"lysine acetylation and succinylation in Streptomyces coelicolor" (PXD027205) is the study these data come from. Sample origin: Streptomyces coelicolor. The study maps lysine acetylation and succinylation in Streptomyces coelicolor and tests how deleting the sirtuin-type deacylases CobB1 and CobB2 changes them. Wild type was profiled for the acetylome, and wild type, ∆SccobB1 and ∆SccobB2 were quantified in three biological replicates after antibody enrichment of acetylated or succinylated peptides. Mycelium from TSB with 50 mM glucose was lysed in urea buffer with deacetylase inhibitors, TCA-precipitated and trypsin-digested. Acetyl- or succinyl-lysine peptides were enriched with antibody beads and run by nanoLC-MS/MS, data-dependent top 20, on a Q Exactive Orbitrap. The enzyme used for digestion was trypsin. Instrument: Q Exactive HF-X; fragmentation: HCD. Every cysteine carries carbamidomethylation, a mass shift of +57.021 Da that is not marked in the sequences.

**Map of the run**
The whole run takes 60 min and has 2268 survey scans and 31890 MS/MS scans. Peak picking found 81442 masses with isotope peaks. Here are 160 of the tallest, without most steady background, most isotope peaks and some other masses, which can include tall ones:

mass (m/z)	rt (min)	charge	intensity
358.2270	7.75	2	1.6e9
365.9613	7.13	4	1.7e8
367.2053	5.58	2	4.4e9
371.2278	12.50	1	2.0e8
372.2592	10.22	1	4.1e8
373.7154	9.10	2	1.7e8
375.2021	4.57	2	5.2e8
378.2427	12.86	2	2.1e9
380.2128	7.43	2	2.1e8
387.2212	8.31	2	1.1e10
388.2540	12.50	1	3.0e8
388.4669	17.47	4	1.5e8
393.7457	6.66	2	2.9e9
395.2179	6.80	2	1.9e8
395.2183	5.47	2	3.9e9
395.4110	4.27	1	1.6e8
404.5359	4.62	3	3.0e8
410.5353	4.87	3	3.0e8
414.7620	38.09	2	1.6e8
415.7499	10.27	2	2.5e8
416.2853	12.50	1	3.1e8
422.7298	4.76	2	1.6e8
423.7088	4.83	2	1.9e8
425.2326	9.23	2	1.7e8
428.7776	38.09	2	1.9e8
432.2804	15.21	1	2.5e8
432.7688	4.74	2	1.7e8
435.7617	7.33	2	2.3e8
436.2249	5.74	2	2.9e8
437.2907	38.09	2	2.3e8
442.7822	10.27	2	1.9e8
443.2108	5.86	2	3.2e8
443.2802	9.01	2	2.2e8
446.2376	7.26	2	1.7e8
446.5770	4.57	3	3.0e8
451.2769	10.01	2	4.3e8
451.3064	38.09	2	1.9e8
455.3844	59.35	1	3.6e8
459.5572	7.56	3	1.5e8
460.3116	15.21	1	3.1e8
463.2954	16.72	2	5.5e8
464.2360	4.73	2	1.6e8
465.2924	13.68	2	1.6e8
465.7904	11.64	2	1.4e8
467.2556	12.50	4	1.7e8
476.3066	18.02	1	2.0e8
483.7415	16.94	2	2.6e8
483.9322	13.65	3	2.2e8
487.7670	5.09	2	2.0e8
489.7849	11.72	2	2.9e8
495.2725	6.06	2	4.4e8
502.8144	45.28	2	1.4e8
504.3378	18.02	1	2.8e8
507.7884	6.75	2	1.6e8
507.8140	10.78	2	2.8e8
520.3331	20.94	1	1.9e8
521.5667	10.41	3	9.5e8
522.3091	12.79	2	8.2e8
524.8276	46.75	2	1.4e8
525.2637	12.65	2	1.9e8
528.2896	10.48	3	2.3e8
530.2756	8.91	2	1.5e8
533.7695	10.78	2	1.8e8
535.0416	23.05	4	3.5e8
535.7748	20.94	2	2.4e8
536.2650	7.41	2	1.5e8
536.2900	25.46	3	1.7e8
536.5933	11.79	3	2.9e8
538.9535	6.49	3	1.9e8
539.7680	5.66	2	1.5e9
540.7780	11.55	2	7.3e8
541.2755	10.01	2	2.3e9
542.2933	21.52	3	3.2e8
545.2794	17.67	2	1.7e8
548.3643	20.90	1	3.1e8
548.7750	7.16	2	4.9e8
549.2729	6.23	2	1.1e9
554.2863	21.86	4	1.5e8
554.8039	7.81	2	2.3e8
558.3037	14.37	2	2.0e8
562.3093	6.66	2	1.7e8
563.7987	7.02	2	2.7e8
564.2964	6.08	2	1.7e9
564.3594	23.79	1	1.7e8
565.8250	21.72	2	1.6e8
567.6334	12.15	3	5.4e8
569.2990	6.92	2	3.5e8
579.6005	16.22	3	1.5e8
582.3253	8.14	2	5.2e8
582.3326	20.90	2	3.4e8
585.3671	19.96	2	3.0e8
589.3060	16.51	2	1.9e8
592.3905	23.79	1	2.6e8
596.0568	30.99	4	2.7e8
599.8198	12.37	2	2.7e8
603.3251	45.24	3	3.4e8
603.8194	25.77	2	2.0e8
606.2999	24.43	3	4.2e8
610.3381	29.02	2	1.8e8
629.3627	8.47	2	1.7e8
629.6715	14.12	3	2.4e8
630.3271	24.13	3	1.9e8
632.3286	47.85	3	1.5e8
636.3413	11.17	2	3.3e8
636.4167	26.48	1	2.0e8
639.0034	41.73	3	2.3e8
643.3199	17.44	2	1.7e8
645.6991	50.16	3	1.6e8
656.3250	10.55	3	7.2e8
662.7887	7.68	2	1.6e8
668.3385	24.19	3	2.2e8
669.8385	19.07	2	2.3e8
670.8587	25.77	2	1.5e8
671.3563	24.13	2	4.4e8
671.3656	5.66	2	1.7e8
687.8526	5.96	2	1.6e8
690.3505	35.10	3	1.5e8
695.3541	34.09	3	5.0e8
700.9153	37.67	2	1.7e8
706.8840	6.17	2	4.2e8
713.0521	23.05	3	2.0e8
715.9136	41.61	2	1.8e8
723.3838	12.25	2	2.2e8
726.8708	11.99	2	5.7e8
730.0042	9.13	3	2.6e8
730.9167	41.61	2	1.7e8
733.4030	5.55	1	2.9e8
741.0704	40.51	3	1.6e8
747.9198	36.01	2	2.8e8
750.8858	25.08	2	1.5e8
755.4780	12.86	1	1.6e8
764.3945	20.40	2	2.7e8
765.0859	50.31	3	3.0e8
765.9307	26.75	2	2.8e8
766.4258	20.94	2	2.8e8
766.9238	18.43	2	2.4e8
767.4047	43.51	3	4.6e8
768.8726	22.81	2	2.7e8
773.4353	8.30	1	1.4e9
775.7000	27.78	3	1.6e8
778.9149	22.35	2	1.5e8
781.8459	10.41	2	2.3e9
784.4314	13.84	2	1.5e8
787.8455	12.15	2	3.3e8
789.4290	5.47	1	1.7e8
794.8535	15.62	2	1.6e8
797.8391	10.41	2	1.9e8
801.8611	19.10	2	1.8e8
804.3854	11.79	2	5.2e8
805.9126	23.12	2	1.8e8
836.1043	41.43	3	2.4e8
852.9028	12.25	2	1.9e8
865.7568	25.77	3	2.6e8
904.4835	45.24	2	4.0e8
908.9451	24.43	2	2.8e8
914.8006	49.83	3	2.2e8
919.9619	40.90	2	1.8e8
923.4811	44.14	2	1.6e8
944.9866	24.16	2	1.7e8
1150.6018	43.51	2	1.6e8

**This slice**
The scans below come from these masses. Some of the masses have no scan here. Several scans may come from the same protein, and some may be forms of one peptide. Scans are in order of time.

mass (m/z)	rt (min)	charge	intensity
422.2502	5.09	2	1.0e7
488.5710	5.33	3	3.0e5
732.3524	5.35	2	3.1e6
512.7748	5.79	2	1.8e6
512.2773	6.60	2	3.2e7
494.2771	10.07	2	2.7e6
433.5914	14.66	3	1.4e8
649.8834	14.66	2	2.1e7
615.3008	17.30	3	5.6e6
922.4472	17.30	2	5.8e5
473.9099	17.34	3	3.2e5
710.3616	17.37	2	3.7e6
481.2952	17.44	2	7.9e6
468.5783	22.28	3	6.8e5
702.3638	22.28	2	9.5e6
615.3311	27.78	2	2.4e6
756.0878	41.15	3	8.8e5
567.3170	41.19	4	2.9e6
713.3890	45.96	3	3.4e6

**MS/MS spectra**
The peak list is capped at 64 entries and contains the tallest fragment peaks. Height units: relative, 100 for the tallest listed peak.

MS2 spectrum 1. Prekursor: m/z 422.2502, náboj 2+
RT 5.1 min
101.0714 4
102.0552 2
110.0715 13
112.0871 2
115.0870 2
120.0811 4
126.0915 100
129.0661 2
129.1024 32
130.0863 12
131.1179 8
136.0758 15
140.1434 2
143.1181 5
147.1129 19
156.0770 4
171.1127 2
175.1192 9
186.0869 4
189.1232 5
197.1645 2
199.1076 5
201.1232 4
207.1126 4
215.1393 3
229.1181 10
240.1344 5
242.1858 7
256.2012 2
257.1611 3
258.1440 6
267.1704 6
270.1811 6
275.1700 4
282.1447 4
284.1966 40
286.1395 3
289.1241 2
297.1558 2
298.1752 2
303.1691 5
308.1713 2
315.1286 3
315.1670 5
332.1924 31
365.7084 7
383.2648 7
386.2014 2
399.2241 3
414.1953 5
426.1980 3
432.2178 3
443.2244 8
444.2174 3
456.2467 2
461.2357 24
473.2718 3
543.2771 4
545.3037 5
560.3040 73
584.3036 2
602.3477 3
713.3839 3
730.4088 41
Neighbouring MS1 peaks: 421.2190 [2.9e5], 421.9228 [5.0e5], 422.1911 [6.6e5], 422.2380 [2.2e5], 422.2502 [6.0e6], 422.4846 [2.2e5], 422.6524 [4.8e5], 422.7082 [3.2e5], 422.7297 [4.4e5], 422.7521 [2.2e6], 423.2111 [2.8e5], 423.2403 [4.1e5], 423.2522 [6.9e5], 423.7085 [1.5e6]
Fragment assignments: y1 +K at 147.11, y2 +Q at 275.17, y3 +G at 332.19, y4 +E at 461.24, y5 +V at 560.30, y6 +K[Acetyl] at 730.41, y6²⁺ at 365.71, b2 +LK[Acetyl] at 284.20, b3 +V at 383.26, y1-H2O at 129.10, y1-NH3 at 130.09, y2-H2O at 257.16, y2-NH3 at 258.14, y3-NH3 at 315.17, y4-H2O at 443.22, y5-NH3 at 543.28, y6-NH3 at 713.38, b2-NH3 at 267.17, a2 at 256.20, GQ internal at 186.09, VE-CO internal at 201.12, VE internal at 229.12, K[Acetyl]V-CO internal at 242.19, K[Acetyl]V internal at 270.18, VEG internal at 286.14, EGQ internal at 315.13, K[Acetyl]VE internal at 399.22, VEGQ internal at 414.20, K[Acetyl]VEG internal at 456.25, imm Q at 101.07, imm E at 102.06, imm K(ac)-NH3 at 126.09, imm K(ac) at 143.12
Call: LK[Acetyl]VEGQK
How sure: 0.99

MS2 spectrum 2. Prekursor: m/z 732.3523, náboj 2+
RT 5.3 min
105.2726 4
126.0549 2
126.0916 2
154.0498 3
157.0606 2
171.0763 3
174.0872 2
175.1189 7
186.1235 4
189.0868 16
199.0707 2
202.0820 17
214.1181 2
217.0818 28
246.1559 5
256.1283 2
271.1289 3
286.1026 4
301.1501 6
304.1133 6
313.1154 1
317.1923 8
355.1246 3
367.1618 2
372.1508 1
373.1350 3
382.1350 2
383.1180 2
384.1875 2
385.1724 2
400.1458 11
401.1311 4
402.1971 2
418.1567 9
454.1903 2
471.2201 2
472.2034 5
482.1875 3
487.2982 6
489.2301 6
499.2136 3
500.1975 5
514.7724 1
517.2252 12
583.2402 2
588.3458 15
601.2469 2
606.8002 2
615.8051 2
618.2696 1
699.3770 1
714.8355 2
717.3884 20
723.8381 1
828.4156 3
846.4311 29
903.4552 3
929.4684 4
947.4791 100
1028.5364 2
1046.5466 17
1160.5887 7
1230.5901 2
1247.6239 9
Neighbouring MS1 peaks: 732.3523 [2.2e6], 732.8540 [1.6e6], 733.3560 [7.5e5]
Fragment assignments: y1 +R at 175.12, y2 +A at 246.16, y3 +A at 317.19, y4 +K[Acetyl] at 487.30, y5 +T at 588.35, y6 +E at 717.39, y7 +E at 846.43, y8 +T at 947.48, y9 +V at 1046.55, y10 +N at 1160.59, y11 +S at 1247.62, b2 +SE at 217.08, b3 +S at 304.11, b4 +N at 418.16, b5 +V at 517.23, b6 +T at 618.27, y6-H2O at 699.38, y7-H2O at 828.42, y8-H2O at 929.47, y9-H2O at 1028.54, y9-H2O²⁺ at 514.77, y11-NH3 at 1230.59, y11-NH3²⁺ at 615.81, b2-H2O at 199.07, b3-H2O at 286.10, b4-H2O at 400.15, b4-NH3 at 401.13, b5-H2O at 499.21, b5-NH3 at 500.20, b6-NH3 at 601.25, a2 at 189.09, a5 at 489.23, prec-NH3²⁺ at 723.84, SN-CO internal at 174.09, NV-CO internal at 186.12, SN internal at 202.08, NV internal at 214.12, SNV internal at 301.15, SNVT internal at 402.20, imm K(ac)-NH3 at 126.09
Call: SESNVTEETK[Acetyl]AAR
How sure: 0.99

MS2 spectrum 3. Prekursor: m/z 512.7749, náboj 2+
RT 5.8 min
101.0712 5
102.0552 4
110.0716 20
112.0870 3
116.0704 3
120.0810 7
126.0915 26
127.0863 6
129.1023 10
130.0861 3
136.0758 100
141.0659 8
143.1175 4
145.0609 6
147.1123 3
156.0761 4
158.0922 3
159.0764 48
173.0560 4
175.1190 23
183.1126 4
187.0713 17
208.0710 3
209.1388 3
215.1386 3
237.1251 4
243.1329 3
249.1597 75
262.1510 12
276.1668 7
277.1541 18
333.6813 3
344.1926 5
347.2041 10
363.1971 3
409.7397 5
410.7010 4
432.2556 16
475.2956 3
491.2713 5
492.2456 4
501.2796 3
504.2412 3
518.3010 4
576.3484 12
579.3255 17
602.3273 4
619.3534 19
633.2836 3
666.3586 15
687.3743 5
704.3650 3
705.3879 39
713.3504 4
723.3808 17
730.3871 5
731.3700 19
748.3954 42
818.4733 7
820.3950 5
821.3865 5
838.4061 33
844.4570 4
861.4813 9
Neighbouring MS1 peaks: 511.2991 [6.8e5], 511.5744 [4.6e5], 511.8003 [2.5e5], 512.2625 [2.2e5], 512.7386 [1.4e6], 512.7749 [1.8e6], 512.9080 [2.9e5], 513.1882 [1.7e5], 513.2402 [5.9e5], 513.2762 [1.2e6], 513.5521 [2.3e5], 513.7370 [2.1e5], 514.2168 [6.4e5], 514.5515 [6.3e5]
Fragment assignments: y1 +R at 175.12, y2 +T at 276.17, y3 +A at 347.20, y4 +K[Carbamyl] at 518.30, y5 +T at 619.35, y6 +E at 748.40, y7 +L at 861.48, b2 +YL at 277.15, y1-NH3 at 158.09, y4-NH3 at 501.28, y5-NH3 at 602.33, y6-H2O at 730.39, y7-NH3 at 844.46, b6-H2O at 731.37, a2 at 249.16, LE-CO internal at 215.14, LE internal at 243.13, TK[Carbamyl]A internal at 344.19, imm E at 102.06, imm R-NH3 at 112.09, imm Y at 136.08
Call: YLETK[Carbamyl]ATR
How sure: 0.90

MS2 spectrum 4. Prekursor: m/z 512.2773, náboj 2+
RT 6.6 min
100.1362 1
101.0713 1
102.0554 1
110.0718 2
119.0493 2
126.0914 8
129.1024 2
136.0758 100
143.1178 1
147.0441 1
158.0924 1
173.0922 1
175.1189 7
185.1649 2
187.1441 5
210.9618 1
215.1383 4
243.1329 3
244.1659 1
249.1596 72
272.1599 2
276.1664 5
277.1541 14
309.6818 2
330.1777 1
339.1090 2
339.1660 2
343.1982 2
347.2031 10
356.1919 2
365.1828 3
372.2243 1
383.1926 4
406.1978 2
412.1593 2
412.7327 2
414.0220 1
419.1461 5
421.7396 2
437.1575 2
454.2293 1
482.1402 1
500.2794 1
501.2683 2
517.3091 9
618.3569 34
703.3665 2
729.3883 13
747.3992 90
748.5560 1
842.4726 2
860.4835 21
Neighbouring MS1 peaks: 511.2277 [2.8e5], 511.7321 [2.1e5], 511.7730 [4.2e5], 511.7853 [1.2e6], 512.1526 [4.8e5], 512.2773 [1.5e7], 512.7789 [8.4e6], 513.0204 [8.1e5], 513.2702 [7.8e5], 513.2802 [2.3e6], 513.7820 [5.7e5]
Compared with scan 3, the neutral mass is about 1.00 Da lighter. Recurring here: scan 3's b2, y1, y2 and y3. Moved by the same mass: that scan's y4 to 517.31, y5 to 618.36, y6 to 747.40, y7 to 860.48.
Fragment assignments: y1 +R at 175.12, y2 +T at 276.17, y3 +A at 347.20, y4 +K[Acetyl] at 517.31, y5 +T at 618.36, y5²⁺ at 309.68, y6 +E at 747.40, y7 +L at 860.48, b2 +YL at 277.15, b3 +E at 406.20, y1-NH3 at 158.09, y3-NH3 at 330.18, y4-NH3 at 500.28, y6-H2O at 729.39, y7-H2O at 842.47, y7-H2O²⁺ at 421.74, a2 at 249.16, AT internal at 173.09, LE-CO internal at 215.14, LE internal at 243.13, TK[Acetyl]-CO internal at 244.17, TK[Acetyl] internal at 272.16, TK[Acetyl]A internal at 343.20, imm E at 102.06, imm K(ac)-NH3 at 126.09, imm Y at 136.08, imm K(ac) at 143.12
Call: YLETK[Acetyl]ATR
How sure: 0.99

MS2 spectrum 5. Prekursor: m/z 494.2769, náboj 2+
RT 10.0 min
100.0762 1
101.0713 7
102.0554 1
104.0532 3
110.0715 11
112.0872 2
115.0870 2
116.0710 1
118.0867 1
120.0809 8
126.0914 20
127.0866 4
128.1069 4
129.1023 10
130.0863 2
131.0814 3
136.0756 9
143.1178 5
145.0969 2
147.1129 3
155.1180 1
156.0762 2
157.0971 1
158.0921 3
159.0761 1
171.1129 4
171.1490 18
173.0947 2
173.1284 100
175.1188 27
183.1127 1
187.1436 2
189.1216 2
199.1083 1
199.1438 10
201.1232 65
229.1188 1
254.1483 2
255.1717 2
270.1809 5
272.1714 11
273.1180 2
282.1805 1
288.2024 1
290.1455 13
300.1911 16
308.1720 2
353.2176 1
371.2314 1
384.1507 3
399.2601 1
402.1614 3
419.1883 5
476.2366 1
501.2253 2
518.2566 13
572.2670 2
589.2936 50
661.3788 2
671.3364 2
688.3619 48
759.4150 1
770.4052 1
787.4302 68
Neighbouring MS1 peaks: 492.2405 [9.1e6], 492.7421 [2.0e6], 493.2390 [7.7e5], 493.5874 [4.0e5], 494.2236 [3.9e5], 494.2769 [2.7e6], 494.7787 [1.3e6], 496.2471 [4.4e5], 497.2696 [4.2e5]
Fragment assignments: y1 +R at 175.12, y2 +D at 290.15, y3 +E at 419.19, y4 +V at 518.26, y5 +A at 589.29, y6 +V at 688.36, y7 +V at 787.43, b2 +TV at 201.12, b3 +V at 300.19, b4 +V at 399.26, y1-NH3 at 158.09, y2-NH3 at 273.12, y3-NH3 at 402.16, y4-NH3 at 501.23, y5-NH3 at 572.27, y6-NH3 at 671.34, y7-NH3 at 770.41, b2-H2O at 183.11, b3-H2O at 282.18, a2 at 173.13, VA-CO internal at 143.12, VA internal at 171.11, VV-CO internal at 171.15, VV internal at 199.14, VE internal at 229.12, VVA internal at 270.18, imm E at 102.06, imm R-NH3 at 112.09
Call: TVVVAVEDR
How sure: 0.99

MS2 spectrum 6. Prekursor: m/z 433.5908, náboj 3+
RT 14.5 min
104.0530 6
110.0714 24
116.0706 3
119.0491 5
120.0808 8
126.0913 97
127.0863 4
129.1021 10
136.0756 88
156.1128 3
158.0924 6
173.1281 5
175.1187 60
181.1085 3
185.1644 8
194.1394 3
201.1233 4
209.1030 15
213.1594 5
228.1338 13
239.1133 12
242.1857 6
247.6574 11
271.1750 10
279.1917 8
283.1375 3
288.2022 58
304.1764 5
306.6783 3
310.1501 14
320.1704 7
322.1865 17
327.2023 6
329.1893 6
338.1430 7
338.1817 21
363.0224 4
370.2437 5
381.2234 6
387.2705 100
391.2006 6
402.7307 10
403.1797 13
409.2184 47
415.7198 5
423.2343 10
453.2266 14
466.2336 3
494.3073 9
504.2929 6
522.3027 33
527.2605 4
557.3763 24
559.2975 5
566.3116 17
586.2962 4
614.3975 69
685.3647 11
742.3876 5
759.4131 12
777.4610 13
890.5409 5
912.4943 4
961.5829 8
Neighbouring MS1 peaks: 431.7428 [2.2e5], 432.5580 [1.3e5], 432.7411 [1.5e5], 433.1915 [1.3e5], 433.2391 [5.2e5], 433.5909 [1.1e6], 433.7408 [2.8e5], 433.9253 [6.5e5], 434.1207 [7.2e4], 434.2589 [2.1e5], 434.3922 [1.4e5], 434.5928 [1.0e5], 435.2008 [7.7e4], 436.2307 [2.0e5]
Fragment assignments: y1 +R at 175.12, y2 +I at 288.20, y3 +V at 387.27, y3²⁺ at 194.14, y4 +K[Acetyl] at 557.38, y4²⁺ at 279.19, y5 +G at 614.40, y6 +Y at 777.46, y7 +L at 890.54, y8 +A at 961.58, b2 +VT at 201.12, b3 +H at 338.18, b4 +A at 409.22, b5 +L at 522.30, b6 +Y at 685.36, b7 +G at 742.39, b8 +K[Acetyl] at 912.49, y1-NH3 at 158.09, y2-NH3 at 271.18, y3-NH3 at 370.24, b3-H2O at 320.17, b5-H2O at 504.29, a2 at 173.13, a4 at 381.22, a5 at 494.31, HA-CO internal at 181.11, VI-CO internal at 185.16, HA internal at 209.10, VI internal at 213.16, GK[Acetyl] internal at 228.13, TH internal at 239.11, THA internal at 310.15, HAL internal at 322.19, GK[Acetyl]V internal at 327.20, THAL internal at 423.23, imm H at 110.07, imm K(ac)-NH3 at 126.09, imm Y at 136.08
Call: VTHALYGK[Acetyl]VIR
How sure: 0.99

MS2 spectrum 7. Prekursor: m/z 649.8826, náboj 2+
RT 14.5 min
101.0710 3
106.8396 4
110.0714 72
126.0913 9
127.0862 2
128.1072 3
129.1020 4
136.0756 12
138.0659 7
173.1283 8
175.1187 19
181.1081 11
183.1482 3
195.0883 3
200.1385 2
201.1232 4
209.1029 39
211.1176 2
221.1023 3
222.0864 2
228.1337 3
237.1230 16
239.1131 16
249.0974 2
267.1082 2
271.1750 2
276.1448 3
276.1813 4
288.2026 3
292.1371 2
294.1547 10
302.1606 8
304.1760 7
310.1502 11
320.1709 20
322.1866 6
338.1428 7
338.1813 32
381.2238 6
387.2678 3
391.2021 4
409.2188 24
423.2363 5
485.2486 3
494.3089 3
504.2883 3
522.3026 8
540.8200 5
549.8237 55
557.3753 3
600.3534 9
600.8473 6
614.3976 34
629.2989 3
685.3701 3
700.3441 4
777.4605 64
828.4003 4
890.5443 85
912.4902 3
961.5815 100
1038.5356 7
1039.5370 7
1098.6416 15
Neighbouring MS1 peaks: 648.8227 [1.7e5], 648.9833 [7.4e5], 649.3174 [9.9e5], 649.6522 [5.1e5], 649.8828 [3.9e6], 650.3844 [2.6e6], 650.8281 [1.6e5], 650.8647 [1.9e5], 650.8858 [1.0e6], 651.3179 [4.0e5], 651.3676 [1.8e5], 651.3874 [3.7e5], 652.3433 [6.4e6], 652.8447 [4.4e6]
The same neutral mass as scan 6, in a different charge state and at about the same time. Recurring here: scan 6's y1, y2, y3, y4, y5, y6, y7 and y8.
Fragment assignments: y1 +R at 175.12, y2 +I at 288.20, y3 +V at 387.27, y4 +K[Acetyl] at 557.38, y5 +G at 614.40, y6 +Y at 777.46, y7 +L at 890.54, y8 +A at 961.58, y9 +H at 1098.64, y9²⁺ at 549.82, y10²⁺ +T at 600.35, b2 +VT at 201.12, b3 +H at 338.18, b4 +A at 409.22, b5 +L at 522.30, b6 +Y at 685.37, b8 +GK[Acetyl] at 912.49, y2-NH3 at 271.18, b3-H2O at 320.17, b5-H2O at 504.29, a2 at 173.13, a4 at 381.22, a5 at 494.31, HA-CO internal at 181.11, GK[Acetyl]-CO internal at 200.14, HA internal at 209.10, TH-CO internal at 211.12, TH-H2O internal at 221.10, GK[Acetyl] internal at 228.13, TH internal at 239.11, THA internal at 310.15, HAL internal at 322.19, THAL internal at 423.24, HALY internal at 485.25, imm H at 110.07, imm K(ac)-NH3 at 126.09, imm Y at 136.08
Call: VTHALYGK[Acetyl]VIR
How sure: 0.99

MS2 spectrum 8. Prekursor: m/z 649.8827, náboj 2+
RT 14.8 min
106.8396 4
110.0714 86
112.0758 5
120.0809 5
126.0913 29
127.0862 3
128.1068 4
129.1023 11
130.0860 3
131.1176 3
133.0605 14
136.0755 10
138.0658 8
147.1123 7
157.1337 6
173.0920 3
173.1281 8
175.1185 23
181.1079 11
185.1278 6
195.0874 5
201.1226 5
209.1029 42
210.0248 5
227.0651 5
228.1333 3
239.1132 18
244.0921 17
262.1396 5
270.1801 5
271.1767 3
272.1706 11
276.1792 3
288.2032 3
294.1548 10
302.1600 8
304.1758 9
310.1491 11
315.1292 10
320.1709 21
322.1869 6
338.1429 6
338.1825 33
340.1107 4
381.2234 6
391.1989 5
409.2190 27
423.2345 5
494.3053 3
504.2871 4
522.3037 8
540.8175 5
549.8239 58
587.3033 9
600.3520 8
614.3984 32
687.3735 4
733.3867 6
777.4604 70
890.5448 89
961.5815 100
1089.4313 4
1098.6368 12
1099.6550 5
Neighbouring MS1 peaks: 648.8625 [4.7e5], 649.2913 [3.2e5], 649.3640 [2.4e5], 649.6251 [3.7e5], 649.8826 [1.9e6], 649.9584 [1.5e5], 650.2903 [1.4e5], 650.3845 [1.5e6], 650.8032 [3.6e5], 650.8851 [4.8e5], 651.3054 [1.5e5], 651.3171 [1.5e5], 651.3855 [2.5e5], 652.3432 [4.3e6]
The same precursor as scan 7 and at about the same time. The peaks in common include that scan's y2, y5, y6, y7, y8, y9, y9²⁺ and y10²⁺.
Fragment assignments: y1 +R at 175.12, y2 +I at 288.20, y5 +GK[Acetyl]V at 614.40, y6 +Y at 777.46, y7 +L at 890.54, y8 +A at 961.58, y9 +H at 1098.64, y9²⁺ at 549.82, y10²⁺ +T at 600.35, b2 +VT at 201.12, b3 +H at 338.18, b4 +A at 409.22, b5 +L at 522.30, y2-NH3 at 271.18, b3-H2O at 320.17, b5-H2O at 504.29, a2 at 173.13, a4 at 381.22, a5 at 494.31, AL-CO internal at 157.13, HA-CO internal at 181.11, AL internal at 185.13, HA internal at 209.10, GK[Acetyl] internal at 228.13, TH internal at 239.11, K[Acetyl]V internal at 270.18, THA internal at 310.15, HAL internal at 322.19, YGK[Acetyl] internal at 391.20, THAL internal at 423.23, imm H at 110.07, imm K(ac)-NH3 at 126.09, imm Y at 136.08
Call: VTHALYGK[Acetyl]VIR
How sure: 0.99

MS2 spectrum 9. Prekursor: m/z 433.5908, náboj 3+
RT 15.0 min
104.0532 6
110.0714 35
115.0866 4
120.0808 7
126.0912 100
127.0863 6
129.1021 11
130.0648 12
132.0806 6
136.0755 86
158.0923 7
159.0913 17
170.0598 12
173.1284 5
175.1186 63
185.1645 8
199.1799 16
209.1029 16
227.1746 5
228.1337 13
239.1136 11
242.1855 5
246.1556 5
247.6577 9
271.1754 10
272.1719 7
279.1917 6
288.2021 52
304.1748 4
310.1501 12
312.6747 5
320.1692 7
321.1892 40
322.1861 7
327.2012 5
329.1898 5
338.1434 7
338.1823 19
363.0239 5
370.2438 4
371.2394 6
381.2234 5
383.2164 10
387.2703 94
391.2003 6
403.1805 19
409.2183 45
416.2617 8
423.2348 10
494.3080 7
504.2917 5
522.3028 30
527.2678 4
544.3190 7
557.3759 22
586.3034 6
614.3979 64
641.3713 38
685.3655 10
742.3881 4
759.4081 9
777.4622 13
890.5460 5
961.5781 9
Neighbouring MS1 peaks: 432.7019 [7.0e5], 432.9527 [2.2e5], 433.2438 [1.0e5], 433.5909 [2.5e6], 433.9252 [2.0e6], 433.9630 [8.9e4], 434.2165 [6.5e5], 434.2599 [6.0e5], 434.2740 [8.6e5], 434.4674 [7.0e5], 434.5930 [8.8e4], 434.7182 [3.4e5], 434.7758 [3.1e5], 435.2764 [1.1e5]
Same precursor as scan 6. Shared peaks include that scan's y2, y3, y4, y4²⁺, y5, y6, y7 and y8.
Fragment assignments: y1 +R at 175.12, y2 +I at 288.20, y3 +V at 387.27, y4 +K[Acetyl] at 557.38, y4²⁺ at 279.19, y5 +G at 614.40, y6 +Y at 777.46, y7 +L at 890.55, y8 +A at 961.58, b3 +VTH at 338.18, b4 +A at 409.22, b5 +L at 522.30, b6 +Y at 685.37, b7 +G at 742.39, y1-NH3 at 158.09, y2-NH3 at 271.18, y3-NH3 at 370.24, b3-H2O at 320.17, b5-H2O at 504.29, a2 at 173.13, a4 at 381.22, a5 at 494.31, HA internal at 209.10, GK[Acetyl] internal at 228.13, TH internal at 239.11, THA internal at 310.15, HAL internal at 322.19, GK[Acetyl]V internal at 327.20, THAL internal at 423.23, imm H at 110.07, imm K(ac)-NH3 at 126.09, imm Y at 136.08
Call: VTHALYGK[Acetyl]VIR
How sure: 0.99

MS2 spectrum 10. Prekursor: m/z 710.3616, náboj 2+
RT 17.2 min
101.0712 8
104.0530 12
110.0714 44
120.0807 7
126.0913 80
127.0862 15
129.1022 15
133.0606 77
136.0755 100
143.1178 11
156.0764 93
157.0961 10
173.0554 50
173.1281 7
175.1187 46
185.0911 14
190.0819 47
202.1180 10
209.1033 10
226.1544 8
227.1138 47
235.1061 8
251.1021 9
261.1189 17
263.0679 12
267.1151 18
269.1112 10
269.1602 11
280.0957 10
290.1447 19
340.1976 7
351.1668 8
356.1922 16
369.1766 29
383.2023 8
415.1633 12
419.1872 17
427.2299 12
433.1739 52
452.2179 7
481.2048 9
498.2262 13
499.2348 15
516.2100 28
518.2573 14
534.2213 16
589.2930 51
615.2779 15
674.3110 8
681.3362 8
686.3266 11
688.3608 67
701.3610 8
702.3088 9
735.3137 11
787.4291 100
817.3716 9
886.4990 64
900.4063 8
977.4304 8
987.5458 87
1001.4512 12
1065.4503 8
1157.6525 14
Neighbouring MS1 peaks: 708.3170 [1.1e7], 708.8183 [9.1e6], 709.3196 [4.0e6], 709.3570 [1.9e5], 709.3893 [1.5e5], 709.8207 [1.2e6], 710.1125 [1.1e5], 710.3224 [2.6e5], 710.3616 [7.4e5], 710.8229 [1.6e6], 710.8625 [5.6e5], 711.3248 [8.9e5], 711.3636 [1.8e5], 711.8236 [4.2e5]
Against scan 5, this peptide measures about 432.17 Da heavier. Shared peaks include scan 5's y1, y2, y3, y4, y5, y6 and y7.
Fragment assignments: y1 +R at 175.12, y2 +D at 290.14, y3 +E at 419.19, y4 +V at 518.26, y5 +A at 589.29, y6 +V at 688.36, y7 +V at 787.43, y8 +V at 886.50, y9 +T at 987.55, y10 +K[Acetyl] at 1157.65, b2 +M[Oxidation]D at 263.07, b3 +K[Acetyl] at 433.17, b4 +T at 534.22, b3-CH4SO at 369.18, b3-H2O at 415.16, b4-H2O at 516.21, b5-H2O at 615.28, prec-H2O²⁺ at 701.36, imm M at 104.05, imm K(ac)-NH3 at 126.09, imm K(ac) at 143.12
Call: M[Oxidation]DK[Acetyl]TVVVAVEDR
How sure: 0.99

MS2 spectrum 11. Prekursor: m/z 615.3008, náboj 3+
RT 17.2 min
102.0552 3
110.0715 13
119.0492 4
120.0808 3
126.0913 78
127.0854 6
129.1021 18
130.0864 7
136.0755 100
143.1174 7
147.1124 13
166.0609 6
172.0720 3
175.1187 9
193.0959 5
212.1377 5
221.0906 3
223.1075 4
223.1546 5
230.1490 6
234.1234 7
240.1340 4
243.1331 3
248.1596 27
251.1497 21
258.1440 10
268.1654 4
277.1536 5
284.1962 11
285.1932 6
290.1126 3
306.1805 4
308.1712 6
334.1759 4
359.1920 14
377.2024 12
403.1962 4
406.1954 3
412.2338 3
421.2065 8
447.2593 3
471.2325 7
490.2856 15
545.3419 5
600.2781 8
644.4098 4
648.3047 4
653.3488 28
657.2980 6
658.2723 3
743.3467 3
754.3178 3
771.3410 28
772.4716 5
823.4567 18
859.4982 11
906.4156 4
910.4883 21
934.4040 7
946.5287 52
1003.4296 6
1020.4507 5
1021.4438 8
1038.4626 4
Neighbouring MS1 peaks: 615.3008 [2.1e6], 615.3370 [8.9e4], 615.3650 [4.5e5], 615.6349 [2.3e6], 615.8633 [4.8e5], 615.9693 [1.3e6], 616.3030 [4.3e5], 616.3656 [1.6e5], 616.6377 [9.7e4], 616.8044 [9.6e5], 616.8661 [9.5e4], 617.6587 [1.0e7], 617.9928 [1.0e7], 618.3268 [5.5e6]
Fragment assignments: y1 +K at 147.11, y2 +T at 248.16, y3 +E at 377.20, y4 +L at 490.29, y5 +Y at 653.35, y6 +K[Acetyl] at 823.46, y6²⁺ at 412.23, y7 +S at 910.49, b2 +LH at 251.15, b3 +G at 308.17, b4 +Y at 471.23, b5 +E at 600.28, b6 +G at 657.30, b7 +N at 771.34, b8 +Y at 934.40, b9 +S at 1021.44, y1-H2O at 129.10, y1-NH3 at 130.09, y2-H2O at 230.15, y3-H2O at 359.19, b7-NH3 at 754.32, b9-H2O at 1003.43, a2 at 223.15, a7 at 743.35, GN internal at 172.07, GY-CO internal at 193.10, GY internal at 221.09, SK[Acetyl]-H2O internal at 240.13, LE internal at 243.13, SK[Acetyl] internal at 258.14, YL internal at 277.15, K[Acetyl]Y-CO internal at 306.18, K[Acetyl]Y internal at 334.18, YSK[Acetyl]-H2O internal at 403.20, YLE internal at 406.20, YSK[Acetyl] internal at 421.21, K[Acetyl]YL internal at 447.26, imm E at 102.06, imm H at 110.07, imm K(ac)-NH3 at 126.09, imm Y at 136.08, imm K(ac) at 143.12
Call: LHGYEGNYSK[Acetyl]YLETK
How sure: 0.99

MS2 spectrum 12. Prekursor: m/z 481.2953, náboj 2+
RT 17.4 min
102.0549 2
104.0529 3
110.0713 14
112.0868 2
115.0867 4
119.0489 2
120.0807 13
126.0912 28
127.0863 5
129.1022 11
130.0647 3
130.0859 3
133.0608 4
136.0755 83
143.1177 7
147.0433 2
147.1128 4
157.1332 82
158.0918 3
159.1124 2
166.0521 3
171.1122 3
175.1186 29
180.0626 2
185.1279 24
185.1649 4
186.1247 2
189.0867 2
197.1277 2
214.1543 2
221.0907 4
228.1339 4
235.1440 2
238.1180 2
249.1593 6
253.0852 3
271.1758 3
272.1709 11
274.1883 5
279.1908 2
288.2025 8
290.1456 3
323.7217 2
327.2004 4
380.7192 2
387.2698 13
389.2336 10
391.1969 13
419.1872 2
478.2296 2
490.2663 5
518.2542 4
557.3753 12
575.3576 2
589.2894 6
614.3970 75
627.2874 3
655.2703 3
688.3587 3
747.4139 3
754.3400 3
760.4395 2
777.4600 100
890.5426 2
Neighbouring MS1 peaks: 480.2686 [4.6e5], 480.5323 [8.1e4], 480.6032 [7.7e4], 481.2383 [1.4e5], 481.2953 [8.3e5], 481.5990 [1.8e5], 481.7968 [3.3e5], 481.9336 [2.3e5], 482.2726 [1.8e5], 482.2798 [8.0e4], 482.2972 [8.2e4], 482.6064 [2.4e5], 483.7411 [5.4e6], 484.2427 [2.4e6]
Compared with scan 6, the neutral mass is about 337.17 Da lighter. The peaks in common include scan 6's y1, y2, y3, y4, y4²⁺, y5, y6 and y7. Moved by the same mass: scan 6's b5 to 185.13 (b2 here).
Fragment assignments: y1 +R at 175.12, y2 +I at 288.20, y3 +V at 387.27, y4 +K[Acetyl] at 557.38, y4²⁺ at 279.19, y5 +G at 614.40, y6 +Y at 777.46, y6²⁺ at 389.23, y7 +L at 890.54, b2 +AL at 185.13, y1-NH3 at 158.09, y2-NH3 at 271.18, y6-NH3 at 760.44, y6-NH3²⁺ at 380.72, a2 at 157.13, YG internal at 221.09, GK[Acetyl] internal at 228.13, GK[Acetyl]V internal at 327.20, YGK[Acetyl] internal at 391.20, YGK[Acetyl]V internal at 490.27, imm R-NH3 at 112.09, imm K(ac)-NH3 at 126.09, imm Y at 136.08, imm K(ac) at 143.12
Call: ALYGK[Acetyl]VIR
How sure: 0.99

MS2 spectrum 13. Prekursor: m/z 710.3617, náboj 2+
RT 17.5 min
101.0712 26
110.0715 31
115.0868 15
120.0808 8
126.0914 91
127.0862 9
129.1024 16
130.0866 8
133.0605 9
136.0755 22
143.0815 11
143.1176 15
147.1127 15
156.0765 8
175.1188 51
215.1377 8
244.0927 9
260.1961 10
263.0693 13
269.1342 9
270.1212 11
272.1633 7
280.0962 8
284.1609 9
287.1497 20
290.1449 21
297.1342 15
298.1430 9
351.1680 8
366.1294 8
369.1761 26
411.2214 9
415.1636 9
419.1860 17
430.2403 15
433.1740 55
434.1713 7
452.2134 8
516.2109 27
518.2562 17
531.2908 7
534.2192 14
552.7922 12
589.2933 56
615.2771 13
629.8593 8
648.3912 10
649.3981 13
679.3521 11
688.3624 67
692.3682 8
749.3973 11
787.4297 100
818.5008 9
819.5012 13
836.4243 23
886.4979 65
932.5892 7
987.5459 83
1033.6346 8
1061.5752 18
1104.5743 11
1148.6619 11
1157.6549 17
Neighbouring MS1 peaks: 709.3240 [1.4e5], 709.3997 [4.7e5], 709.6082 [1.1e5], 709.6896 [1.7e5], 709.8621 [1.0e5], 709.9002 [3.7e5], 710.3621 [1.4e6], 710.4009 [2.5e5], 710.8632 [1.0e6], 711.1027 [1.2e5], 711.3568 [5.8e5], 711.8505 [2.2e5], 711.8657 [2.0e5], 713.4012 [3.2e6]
Same precursor as scan 10 and at about the same time. Recurring here: scan 10's y3, y4, y5, y6, y7, y8, y9 and y10.
Fragment assignments: y1 +R at 175.12, y2 +D at 290.14, y3 +E at 419.19, y4 +V at 518.26, y5 +A at 589.29, y6 +V at 688.36, y7 +V at 787.43, y8 +V at 886.50, y9 +T at 987.55, y10 +K[Acetyl] at 1157.65, b2 +M[Oxidation]D at 263.07, b3 +K[Acetyl] at 433.17, b4 +T at 534.22, b3-CH4SO at 369.18, b3-H2O at 415.16, b4-H2O at 516.21, b5-H2O at 615.28, imm K(ac)-NH3 at 126.09, imm K(ac) at 143.12
Call: M[Oxidation]DK[Acetyl]TVVVAVEDR
How sure: 0.99

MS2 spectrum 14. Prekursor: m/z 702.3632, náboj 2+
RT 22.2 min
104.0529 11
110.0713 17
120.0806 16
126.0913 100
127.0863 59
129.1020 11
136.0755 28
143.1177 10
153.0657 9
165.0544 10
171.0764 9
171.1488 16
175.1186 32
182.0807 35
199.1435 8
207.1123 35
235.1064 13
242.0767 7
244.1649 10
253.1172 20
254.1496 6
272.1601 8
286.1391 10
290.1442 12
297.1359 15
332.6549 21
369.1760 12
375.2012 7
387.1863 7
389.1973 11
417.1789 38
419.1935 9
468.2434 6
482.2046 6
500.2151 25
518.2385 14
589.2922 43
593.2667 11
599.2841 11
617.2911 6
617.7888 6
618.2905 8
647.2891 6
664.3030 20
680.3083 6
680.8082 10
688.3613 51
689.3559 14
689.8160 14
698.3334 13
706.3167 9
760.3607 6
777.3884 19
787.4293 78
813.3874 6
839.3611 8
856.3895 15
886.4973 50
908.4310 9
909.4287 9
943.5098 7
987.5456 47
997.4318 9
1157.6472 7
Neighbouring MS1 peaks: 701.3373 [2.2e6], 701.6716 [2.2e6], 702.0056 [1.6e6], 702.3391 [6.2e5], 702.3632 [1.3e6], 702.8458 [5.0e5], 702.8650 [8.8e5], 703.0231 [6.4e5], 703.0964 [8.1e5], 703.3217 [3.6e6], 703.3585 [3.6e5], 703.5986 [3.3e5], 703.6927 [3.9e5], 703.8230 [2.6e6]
Compared with scan 10, this peptide measures about 16.00 Da lighter. The peaks in common include that scan's y1, y2, y5, y6, y7, y8, y9 and y10. Shifted by that mass: that scan's b3 to 417.18.
Fragment assignments: y1 +R at 175.12, y2 +D at 290.14, y5 +AVE at 589.29, y6 +V at 688.36, y7 +V at 787.43, y8 +V at 886.50, y9 +T at 987.55, y10 +K[Acetyl] at 1157.65, b3 +MDK[Acetyl] at 417.18, b5 +TV at 617.29, b4-H2O at 500.22, b5-H2O at 599.28, DK[Acetyl]T-H2O internal at 369.18, DK[Acetyl]T internal at 387.19, imm M at 104.05, imm K(ac)-NH3 at 126.09, imm K(ac) at 143.12
Call: MDK[Acetyl]TVVVAVEDR
How sure: 0.99

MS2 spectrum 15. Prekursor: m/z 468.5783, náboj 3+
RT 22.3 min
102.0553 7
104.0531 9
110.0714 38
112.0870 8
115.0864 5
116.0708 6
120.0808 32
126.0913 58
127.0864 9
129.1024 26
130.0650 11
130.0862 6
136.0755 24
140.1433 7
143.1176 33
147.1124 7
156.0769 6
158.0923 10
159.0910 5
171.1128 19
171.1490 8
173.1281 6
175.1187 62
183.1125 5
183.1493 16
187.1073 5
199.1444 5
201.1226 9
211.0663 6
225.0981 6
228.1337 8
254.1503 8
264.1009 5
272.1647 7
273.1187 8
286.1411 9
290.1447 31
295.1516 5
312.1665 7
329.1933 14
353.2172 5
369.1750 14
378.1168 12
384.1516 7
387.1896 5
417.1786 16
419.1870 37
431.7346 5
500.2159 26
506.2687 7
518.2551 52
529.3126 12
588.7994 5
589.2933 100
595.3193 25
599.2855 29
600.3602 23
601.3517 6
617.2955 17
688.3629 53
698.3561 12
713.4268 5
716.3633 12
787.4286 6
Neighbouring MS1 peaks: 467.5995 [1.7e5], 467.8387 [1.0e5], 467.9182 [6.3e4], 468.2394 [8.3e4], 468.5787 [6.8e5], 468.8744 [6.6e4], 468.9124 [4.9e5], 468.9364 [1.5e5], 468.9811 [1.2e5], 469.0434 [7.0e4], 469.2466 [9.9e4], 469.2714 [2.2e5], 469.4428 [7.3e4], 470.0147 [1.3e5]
Same neutral mass as scan 14, in a different charge state and at about the same time. Shared peaks include that scan's b3, b5, y1, y2, y5, y6 and y7.
Fragment assignments: y1 +R at 175.12, y2 +D at 290.14, y3 +E at 419.19, y4 +V at 518.26, y5 +A at 589.29, y5²⁺ at 295.15, y6 +V at 688.36, y7 +V at 787.43, b3 +MDK[Acetyl] at 417.18, b5 +TV at 617.30, b6 +V at 716.36, y1-NH3 at 158.09, y2-NH3 at 273.12, y5-H2O²⁺ at 286.14, b4-H2O at 500.22, b5-H2O at 599.29, b6-H2O at 698.36, VA internal at 171.11, VV-CO internal at 171.15, TV-CO internal at 173.13, TV-H2O internal at 183.11, VV internal at 199.14, TV internal at 201.12, DK[Acetyl]T-H2O internal at 369.18, DK[Acetyl]T internal at 387.19, imm E at 102.06, imm M at 104.05, imm R-NH3 at 112.09, imm K(ac)-NH3 at 126.09, imm K(ac) at 143.12
Call: MDK[Acetyl]TVVVAVEDR
How sure: 0.99

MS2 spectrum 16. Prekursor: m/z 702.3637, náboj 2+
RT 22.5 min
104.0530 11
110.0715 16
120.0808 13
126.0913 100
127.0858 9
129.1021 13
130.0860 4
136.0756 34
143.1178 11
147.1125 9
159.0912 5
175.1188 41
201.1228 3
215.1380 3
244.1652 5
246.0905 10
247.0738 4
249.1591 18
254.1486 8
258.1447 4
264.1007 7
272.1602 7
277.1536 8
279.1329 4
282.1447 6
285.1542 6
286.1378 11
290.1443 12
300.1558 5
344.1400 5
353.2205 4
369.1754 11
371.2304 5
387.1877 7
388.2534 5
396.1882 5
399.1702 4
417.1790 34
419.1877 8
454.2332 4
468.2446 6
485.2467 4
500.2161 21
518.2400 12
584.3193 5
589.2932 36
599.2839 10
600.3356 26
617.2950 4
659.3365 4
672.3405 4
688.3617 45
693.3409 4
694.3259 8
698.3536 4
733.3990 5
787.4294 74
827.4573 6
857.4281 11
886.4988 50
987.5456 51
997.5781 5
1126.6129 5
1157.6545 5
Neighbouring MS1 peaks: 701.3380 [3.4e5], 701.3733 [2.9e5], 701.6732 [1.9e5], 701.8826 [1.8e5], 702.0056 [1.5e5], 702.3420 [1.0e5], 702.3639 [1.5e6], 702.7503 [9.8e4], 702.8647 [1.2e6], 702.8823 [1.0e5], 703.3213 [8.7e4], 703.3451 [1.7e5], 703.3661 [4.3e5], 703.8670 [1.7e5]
The same neutral mass as scan 15, at another charge and at about the same time. The peaks in common include scan 15's b3, b5, y1, y2, y3, y5, y6 and y7.
Fragment assignments: y1 +R at 175.12, y2 +D at 290.14, y3 +E at 419.19, y5 +AV at 589.29, y6 +V at 688.36, y7 +V at 787.43, y8 +V at 886.50, y9 +T at 987.55, y10 +K[Acetyl] at 1157.65, b2 +MD at 247.07, b3 +K[Acetyl] at 417.18, b5 +TV at 617.30, b3-H2O at 399.17, b4-H2O at 500.22, b5-H2O at 599.28, b6-H2O at 698.35, TV internal at 201.12, K[Acetyl]T-CO internal at 244.17, K[Acetyl]T-H2O internal at 254.15, DK[Acetyl]-CO internal at 258.14, K[Acetyl]T internal at 272.16, AVE-H2O internal at 282.14, DK[Acetyl] internal at 286.14, AVE internal at 300.16, K[Acetyl]TV-H2O internal at 353.22, DK[Acetyl]T-H2O internal at 369.18, K[Acetyl]TV internal at 371.23, DK[Acetyl]T internal at 387.19, imm M at 104.05, imm K(ac)-NH3 at 126.09, imm K(ac) at 143.12
Call: MDK[Acetyl]TVVVAVEDR
How sure: 0.99

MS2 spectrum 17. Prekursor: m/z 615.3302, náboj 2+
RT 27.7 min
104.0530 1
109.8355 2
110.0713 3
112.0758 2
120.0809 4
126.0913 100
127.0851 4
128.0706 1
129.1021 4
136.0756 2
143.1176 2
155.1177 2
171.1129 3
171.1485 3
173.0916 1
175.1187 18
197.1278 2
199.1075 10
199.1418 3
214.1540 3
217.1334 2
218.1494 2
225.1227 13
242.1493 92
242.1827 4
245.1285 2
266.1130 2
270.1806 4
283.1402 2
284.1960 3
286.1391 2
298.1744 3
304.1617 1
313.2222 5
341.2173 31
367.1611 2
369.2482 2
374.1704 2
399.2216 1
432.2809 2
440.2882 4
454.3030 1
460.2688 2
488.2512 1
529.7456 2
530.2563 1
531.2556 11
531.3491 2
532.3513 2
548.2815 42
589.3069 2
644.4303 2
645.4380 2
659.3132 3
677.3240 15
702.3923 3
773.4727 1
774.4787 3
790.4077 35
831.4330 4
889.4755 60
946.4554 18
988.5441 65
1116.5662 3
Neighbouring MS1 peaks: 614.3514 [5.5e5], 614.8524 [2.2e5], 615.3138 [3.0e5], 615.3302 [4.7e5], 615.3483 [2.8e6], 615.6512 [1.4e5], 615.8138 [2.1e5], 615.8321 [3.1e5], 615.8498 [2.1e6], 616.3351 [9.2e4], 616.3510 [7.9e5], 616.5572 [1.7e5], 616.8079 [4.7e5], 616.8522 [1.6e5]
Fragment assignments: y1 +R at 175.12, y3 +WV at 460.27, y4 +E at 589.31, y5 +L at 702.39, y6 +E at 831.43, y7 +D at 946.46, y8 +K[Acetyl] at 1116.57, b2 +LK[Acetyl] at 284.20, b3 +D at 399.22, imm K(ac)-NH3 at 126.09, imm K(ac) at 143.12
Call: LK[Acetyl]DELEWVR
How sure: 0.90

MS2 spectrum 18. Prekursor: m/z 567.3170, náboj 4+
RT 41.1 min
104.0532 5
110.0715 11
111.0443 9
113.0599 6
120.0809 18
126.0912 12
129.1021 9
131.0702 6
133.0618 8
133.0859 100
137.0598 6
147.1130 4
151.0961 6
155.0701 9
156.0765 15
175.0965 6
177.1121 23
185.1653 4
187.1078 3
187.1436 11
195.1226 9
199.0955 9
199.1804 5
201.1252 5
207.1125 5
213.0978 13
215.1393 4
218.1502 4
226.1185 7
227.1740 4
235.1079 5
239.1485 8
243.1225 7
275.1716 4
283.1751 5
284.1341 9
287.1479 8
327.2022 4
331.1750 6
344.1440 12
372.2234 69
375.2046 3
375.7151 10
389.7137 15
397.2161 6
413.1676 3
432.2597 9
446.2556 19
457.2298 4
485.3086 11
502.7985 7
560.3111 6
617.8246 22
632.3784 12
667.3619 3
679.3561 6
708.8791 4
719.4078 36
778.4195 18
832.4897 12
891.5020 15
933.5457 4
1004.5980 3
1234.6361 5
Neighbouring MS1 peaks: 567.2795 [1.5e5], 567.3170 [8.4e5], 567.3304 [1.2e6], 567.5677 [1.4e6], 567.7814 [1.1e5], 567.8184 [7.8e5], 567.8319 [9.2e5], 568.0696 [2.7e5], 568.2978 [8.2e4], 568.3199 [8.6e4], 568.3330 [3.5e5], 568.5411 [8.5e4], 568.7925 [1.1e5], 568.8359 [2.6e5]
Fragment assignments: y1 +K at 147.11, y2 +A at 218.15, y3 +G at 275.17, y4 +P at 372.22, y5 +L at 485.31, y6 +F at 632.38, y7 +S at 719.41, y8 +L at 832.49, y9 +T at 933.55, b6 at 679.36, b7 +V at 778.42, b7²⁺ at 389.71, b8 +I at 891.50, b8²⁺ at 446.26, b9 +L at 1004.60, b9²⁺ at 502.80, b10²⁺ +D at 560.31, b11 +D at 1234.64, b11²⁺ at 617.82, b12²⁺ +V at 667.36, y1-H2O at 129.10, y2-NH3 at 201.13, b6-H2O²⁺ at 331.18, b13-H2O²⁺ at 708.88, TL-CO internal at 187.14, IL-CO internal at 199.18, SF-CO internal at 207.11, TL internal at 215.14, PGA internal at 226.12, IL internal at 227.17, SF internal at 235.11, LDD internal at 344.14, ILDD internal at 457.23, imm H at 110.07, imm F at 120.08, imm K(ac)-NH3 at 126.09
Call: KAHGDK[Acetyl]VILDDVTLSFLPGAK
How sure: 0.85
Other candidates: K[Acetyl]AHGDKVILDDVTLSFLPGAK (confidence 0.10)
Too few site-determining ions to place the modification firmly.

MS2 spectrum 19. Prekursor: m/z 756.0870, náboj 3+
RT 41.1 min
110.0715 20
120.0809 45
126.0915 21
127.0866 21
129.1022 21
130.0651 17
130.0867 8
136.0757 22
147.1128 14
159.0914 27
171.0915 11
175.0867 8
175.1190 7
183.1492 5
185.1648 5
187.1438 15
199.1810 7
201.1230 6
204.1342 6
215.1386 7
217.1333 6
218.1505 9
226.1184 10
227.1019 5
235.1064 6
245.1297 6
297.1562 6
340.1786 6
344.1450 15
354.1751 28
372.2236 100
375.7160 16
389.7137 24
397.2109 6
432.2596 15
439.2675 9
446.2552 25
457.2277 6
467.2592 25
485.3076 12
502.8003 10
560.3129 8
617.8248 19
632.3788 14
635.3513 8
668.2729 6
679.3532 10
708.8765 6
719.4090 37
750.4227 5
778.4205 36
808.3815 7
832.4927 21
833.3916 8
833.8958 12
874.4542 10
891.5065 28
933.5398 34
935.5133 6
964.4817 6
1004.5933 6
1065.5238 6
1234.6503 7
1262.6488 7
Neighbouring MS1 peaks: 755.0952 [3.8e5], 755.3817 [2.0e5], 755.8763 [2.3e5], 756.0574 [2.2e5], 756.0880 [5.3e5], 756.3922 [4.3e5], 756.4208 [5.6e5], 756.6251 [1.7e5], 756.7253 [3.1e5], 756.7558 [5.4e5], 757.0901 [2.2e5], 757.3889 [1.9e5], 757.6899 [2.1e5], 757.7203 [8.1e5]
Same neutral mass as scan 18, at another charge and at about the same time. Recurring here: that scan's y1, y2, y4, y5, y6, y7, y8 and y9.
Fragment assignments: y1 +K at 147.11, y2 +A at 218.15, y4 +PG at 372.22, y5 +L at 485.31, y6 +F at 632.38, y7 +S at 719.41, y8 +L at 832.49, y9 +T at 933.54, b6 at 679.35, b6²⁺ at 340.18, b7 +V at 778.42, b7²⁺ at 389.71, b8 +I at 891.51, b8²⁺ at 446.26, b9 +L at 1004.59, b9²⁺ at 502.80, b10²⁺ +D at 560.31, b11 +D at 1234.65, b11²⁺ at 617.82, y1-H2O at 129.10, y1-NH3 at 130.09, y2-NH3 at 201.12, b13-H2O²⁺ at 708.88, a7 at 750.42, TL-CO internal at 187.14, TL internal at 215.14, PGA internal at 226.12, SF internal at 235.11, LDD internal at 344.15, ILDD internal at 457.23, imm H at 110.07, imm F at 120.08, imm K(ac)-NH3 at 126.09
Call: KAHGDK[Acetyl]VILDDVTLSFLPGAK
How sure: 0.90
Other candidates: K[Acetyl]AHGDKVILDDVTLSFLPGAK (confidence 0.10)
Too few site-determining ions to place the modification firmly.

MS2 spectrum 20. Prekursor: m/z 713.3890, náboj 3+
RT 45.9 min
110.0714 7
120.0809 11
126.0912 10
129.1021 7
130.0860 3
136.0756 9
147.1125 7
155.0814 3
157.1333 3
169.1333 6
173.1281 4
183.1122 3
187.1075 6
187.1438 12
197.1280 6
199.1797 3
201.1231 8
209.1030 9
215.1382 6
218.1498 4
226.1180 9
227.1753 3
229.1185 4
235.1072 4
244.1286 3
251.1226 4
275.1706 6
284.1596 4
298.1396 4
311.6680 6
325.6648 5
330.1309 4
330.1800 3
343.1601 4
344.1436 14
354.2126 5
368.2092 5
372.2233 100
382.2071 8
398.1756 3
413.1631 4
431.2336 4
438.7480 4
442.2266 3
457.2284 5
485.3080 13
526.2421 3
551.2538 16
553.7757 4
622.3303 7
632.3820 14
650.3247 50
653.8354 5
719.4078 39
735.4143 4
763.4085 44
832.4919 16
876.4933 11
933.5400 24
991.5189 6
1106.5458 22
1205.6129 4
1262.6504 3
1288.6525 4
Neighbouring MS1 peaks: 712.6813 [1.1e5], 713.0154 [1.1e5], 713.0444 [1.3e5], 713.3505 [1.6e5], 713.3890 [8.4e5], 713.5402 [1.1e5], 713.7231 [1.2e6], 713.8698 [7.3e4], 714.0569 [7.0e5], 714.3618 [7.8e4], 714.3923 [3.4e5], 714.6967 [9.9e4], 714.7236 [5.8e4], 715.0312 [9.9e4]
Compared with scan 18, this peptide measures about 128.09 Da lighter. The peaks in common include that scan's y2, y3, y4, y5, y6, y7, y8 and y9. Moved by the same mass, divided by the ion's charge: scan 18's b6 to 551.25 (b5 here), b7 to 650.32 (b6 here), b7²⁺ to 325.66 (b6²⁺ here), b8 to 763.41 (b7 here), b8²⁺ to 382.21 (b7²⁺ here).
Fragment assignments: y1 +K at 147.11, y2 +A at 218.15, y3 +G at 275.17, y4 +P at 372.22, y5 +L at 485.31, y6 +F at 632.38, y7 +S at 719.41, y8 +L at 832.49, y9 +T at 933.54, y12 +DDV at 1262.65, b2 +AH at 209.10, b5 +GDK[Acetyl] at 551.25, b6 +V at 650.32, b6²⁺ at 325.66, b7 +I at 763.41, b7²⁺ at 382.21, b8 +L at 876.49, b8²⁺ at 438.75, b9 +D at 991.52, b10 +D at 1106.55, b10²⁺ at 553.78, b11 +V at 1205.61, b12²⁺ +T at 653.84, y1-H2O at 129.10, y1-NH3 at 130.09, y2-NH3 at 201.12, y4-H2O at 354.21, b12-H2O at 1288.65, a6 at 622.33, a7 at 735.41, PG internal at 155.08, TL-CO internal at 187.14, TL-H2O internal at 197.13, IL-CO internal at 199.18, TL internal at 215.14, PGA internal at 226.12, IL internal at 227.18, LD internal at 229.12, SF internal at 235.11, DDV internal at 330.13, GDK[Acetyl] internal at 343.16, LDD internal at 344.14, GDK[Acetyl]V internal at 442.23, ILDD internal at 457.23, imm H at 110.07, imm F at 120.08, imm K(ac)-NH3 at 126.09
Call: AHGDK[Acetyl]VILDDVTLSFLPGAK
How sure: 0.99

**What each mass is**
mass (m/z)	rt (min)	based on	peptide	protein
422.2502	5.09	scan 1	LK[Acetyl]VEGQK	ettA
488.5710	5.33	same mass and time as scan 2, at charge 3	SESNVTEETK[Acetyl]AAR	rpsQ
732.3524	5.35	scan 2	SESNVTEETK[Acetyl]AAR	rpsQ
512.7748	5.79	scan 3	YLETK[Carbamyl]ATR	ettA
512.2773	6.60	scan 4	YLETK[Acetyl]ATR	ettA
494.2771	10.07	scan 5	TVVVAVEDR	rpsQ
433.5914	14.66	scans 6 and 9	VTHALYGK[Acetyl]VIR	rpsQ
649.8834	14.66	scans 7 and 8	VTHALYGK[Acetyl]VIR	rpsQ
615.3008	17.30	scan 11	LHGYEGNYSK[Acetyl]YLETK	ettA
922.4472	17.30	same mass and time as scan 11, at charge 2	LHGYEGNYSK[Acetyl]YLETK	ettA
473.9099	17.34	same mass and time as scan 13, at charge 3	M[Oxidation]DK[Acetyl]TVVVAVEDR	rpsQ
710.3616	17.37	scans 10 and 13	M[Oxidation]DK[Acetyl]TVVVAVEDR	rpsQ
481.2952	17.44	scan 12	ALYGK[Acetyl]VIR	rpsQ
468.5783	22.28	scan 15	MDK[Acetyl]TVVVAVEDR	rpsQ
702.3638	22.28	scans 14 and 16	MDK[Acetyl]TVVVAVEDR	rpsQ
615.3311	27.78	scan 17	LK[Acetyl]DELEWVR	ettA
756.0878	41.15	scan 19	KAHGDK[Acetyl]VILDDVTLSFLPGAK (site uncertain)	ettA
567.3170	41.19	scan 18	KAHGDK[Acetyl]VILDDVTLSFLPGAK (site uncertain)	ettA
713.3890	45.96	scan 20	AHGDK[Acetyl]VILDDVTLSFLPGAK	ettA

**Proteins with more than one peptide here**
- Scans 1, 3, 4, 11, 17, 18, 19 and 20: 6 peptides of Energy-dependent translational throttle protein EttA (ettA, Q9L244). These scans cover residues 6-26, 227-251 and 259-267 of its 547 residues.
- Scans 2, 5, 6, 7, 8, 9, 10, 12, 13, 14, 15 and 16: 5 peptides of Small ribosomal subunit protein uS17 (rpsQ, Q9L0D1). These scans cover residues 2-14 and 29-51 of its 95 residues.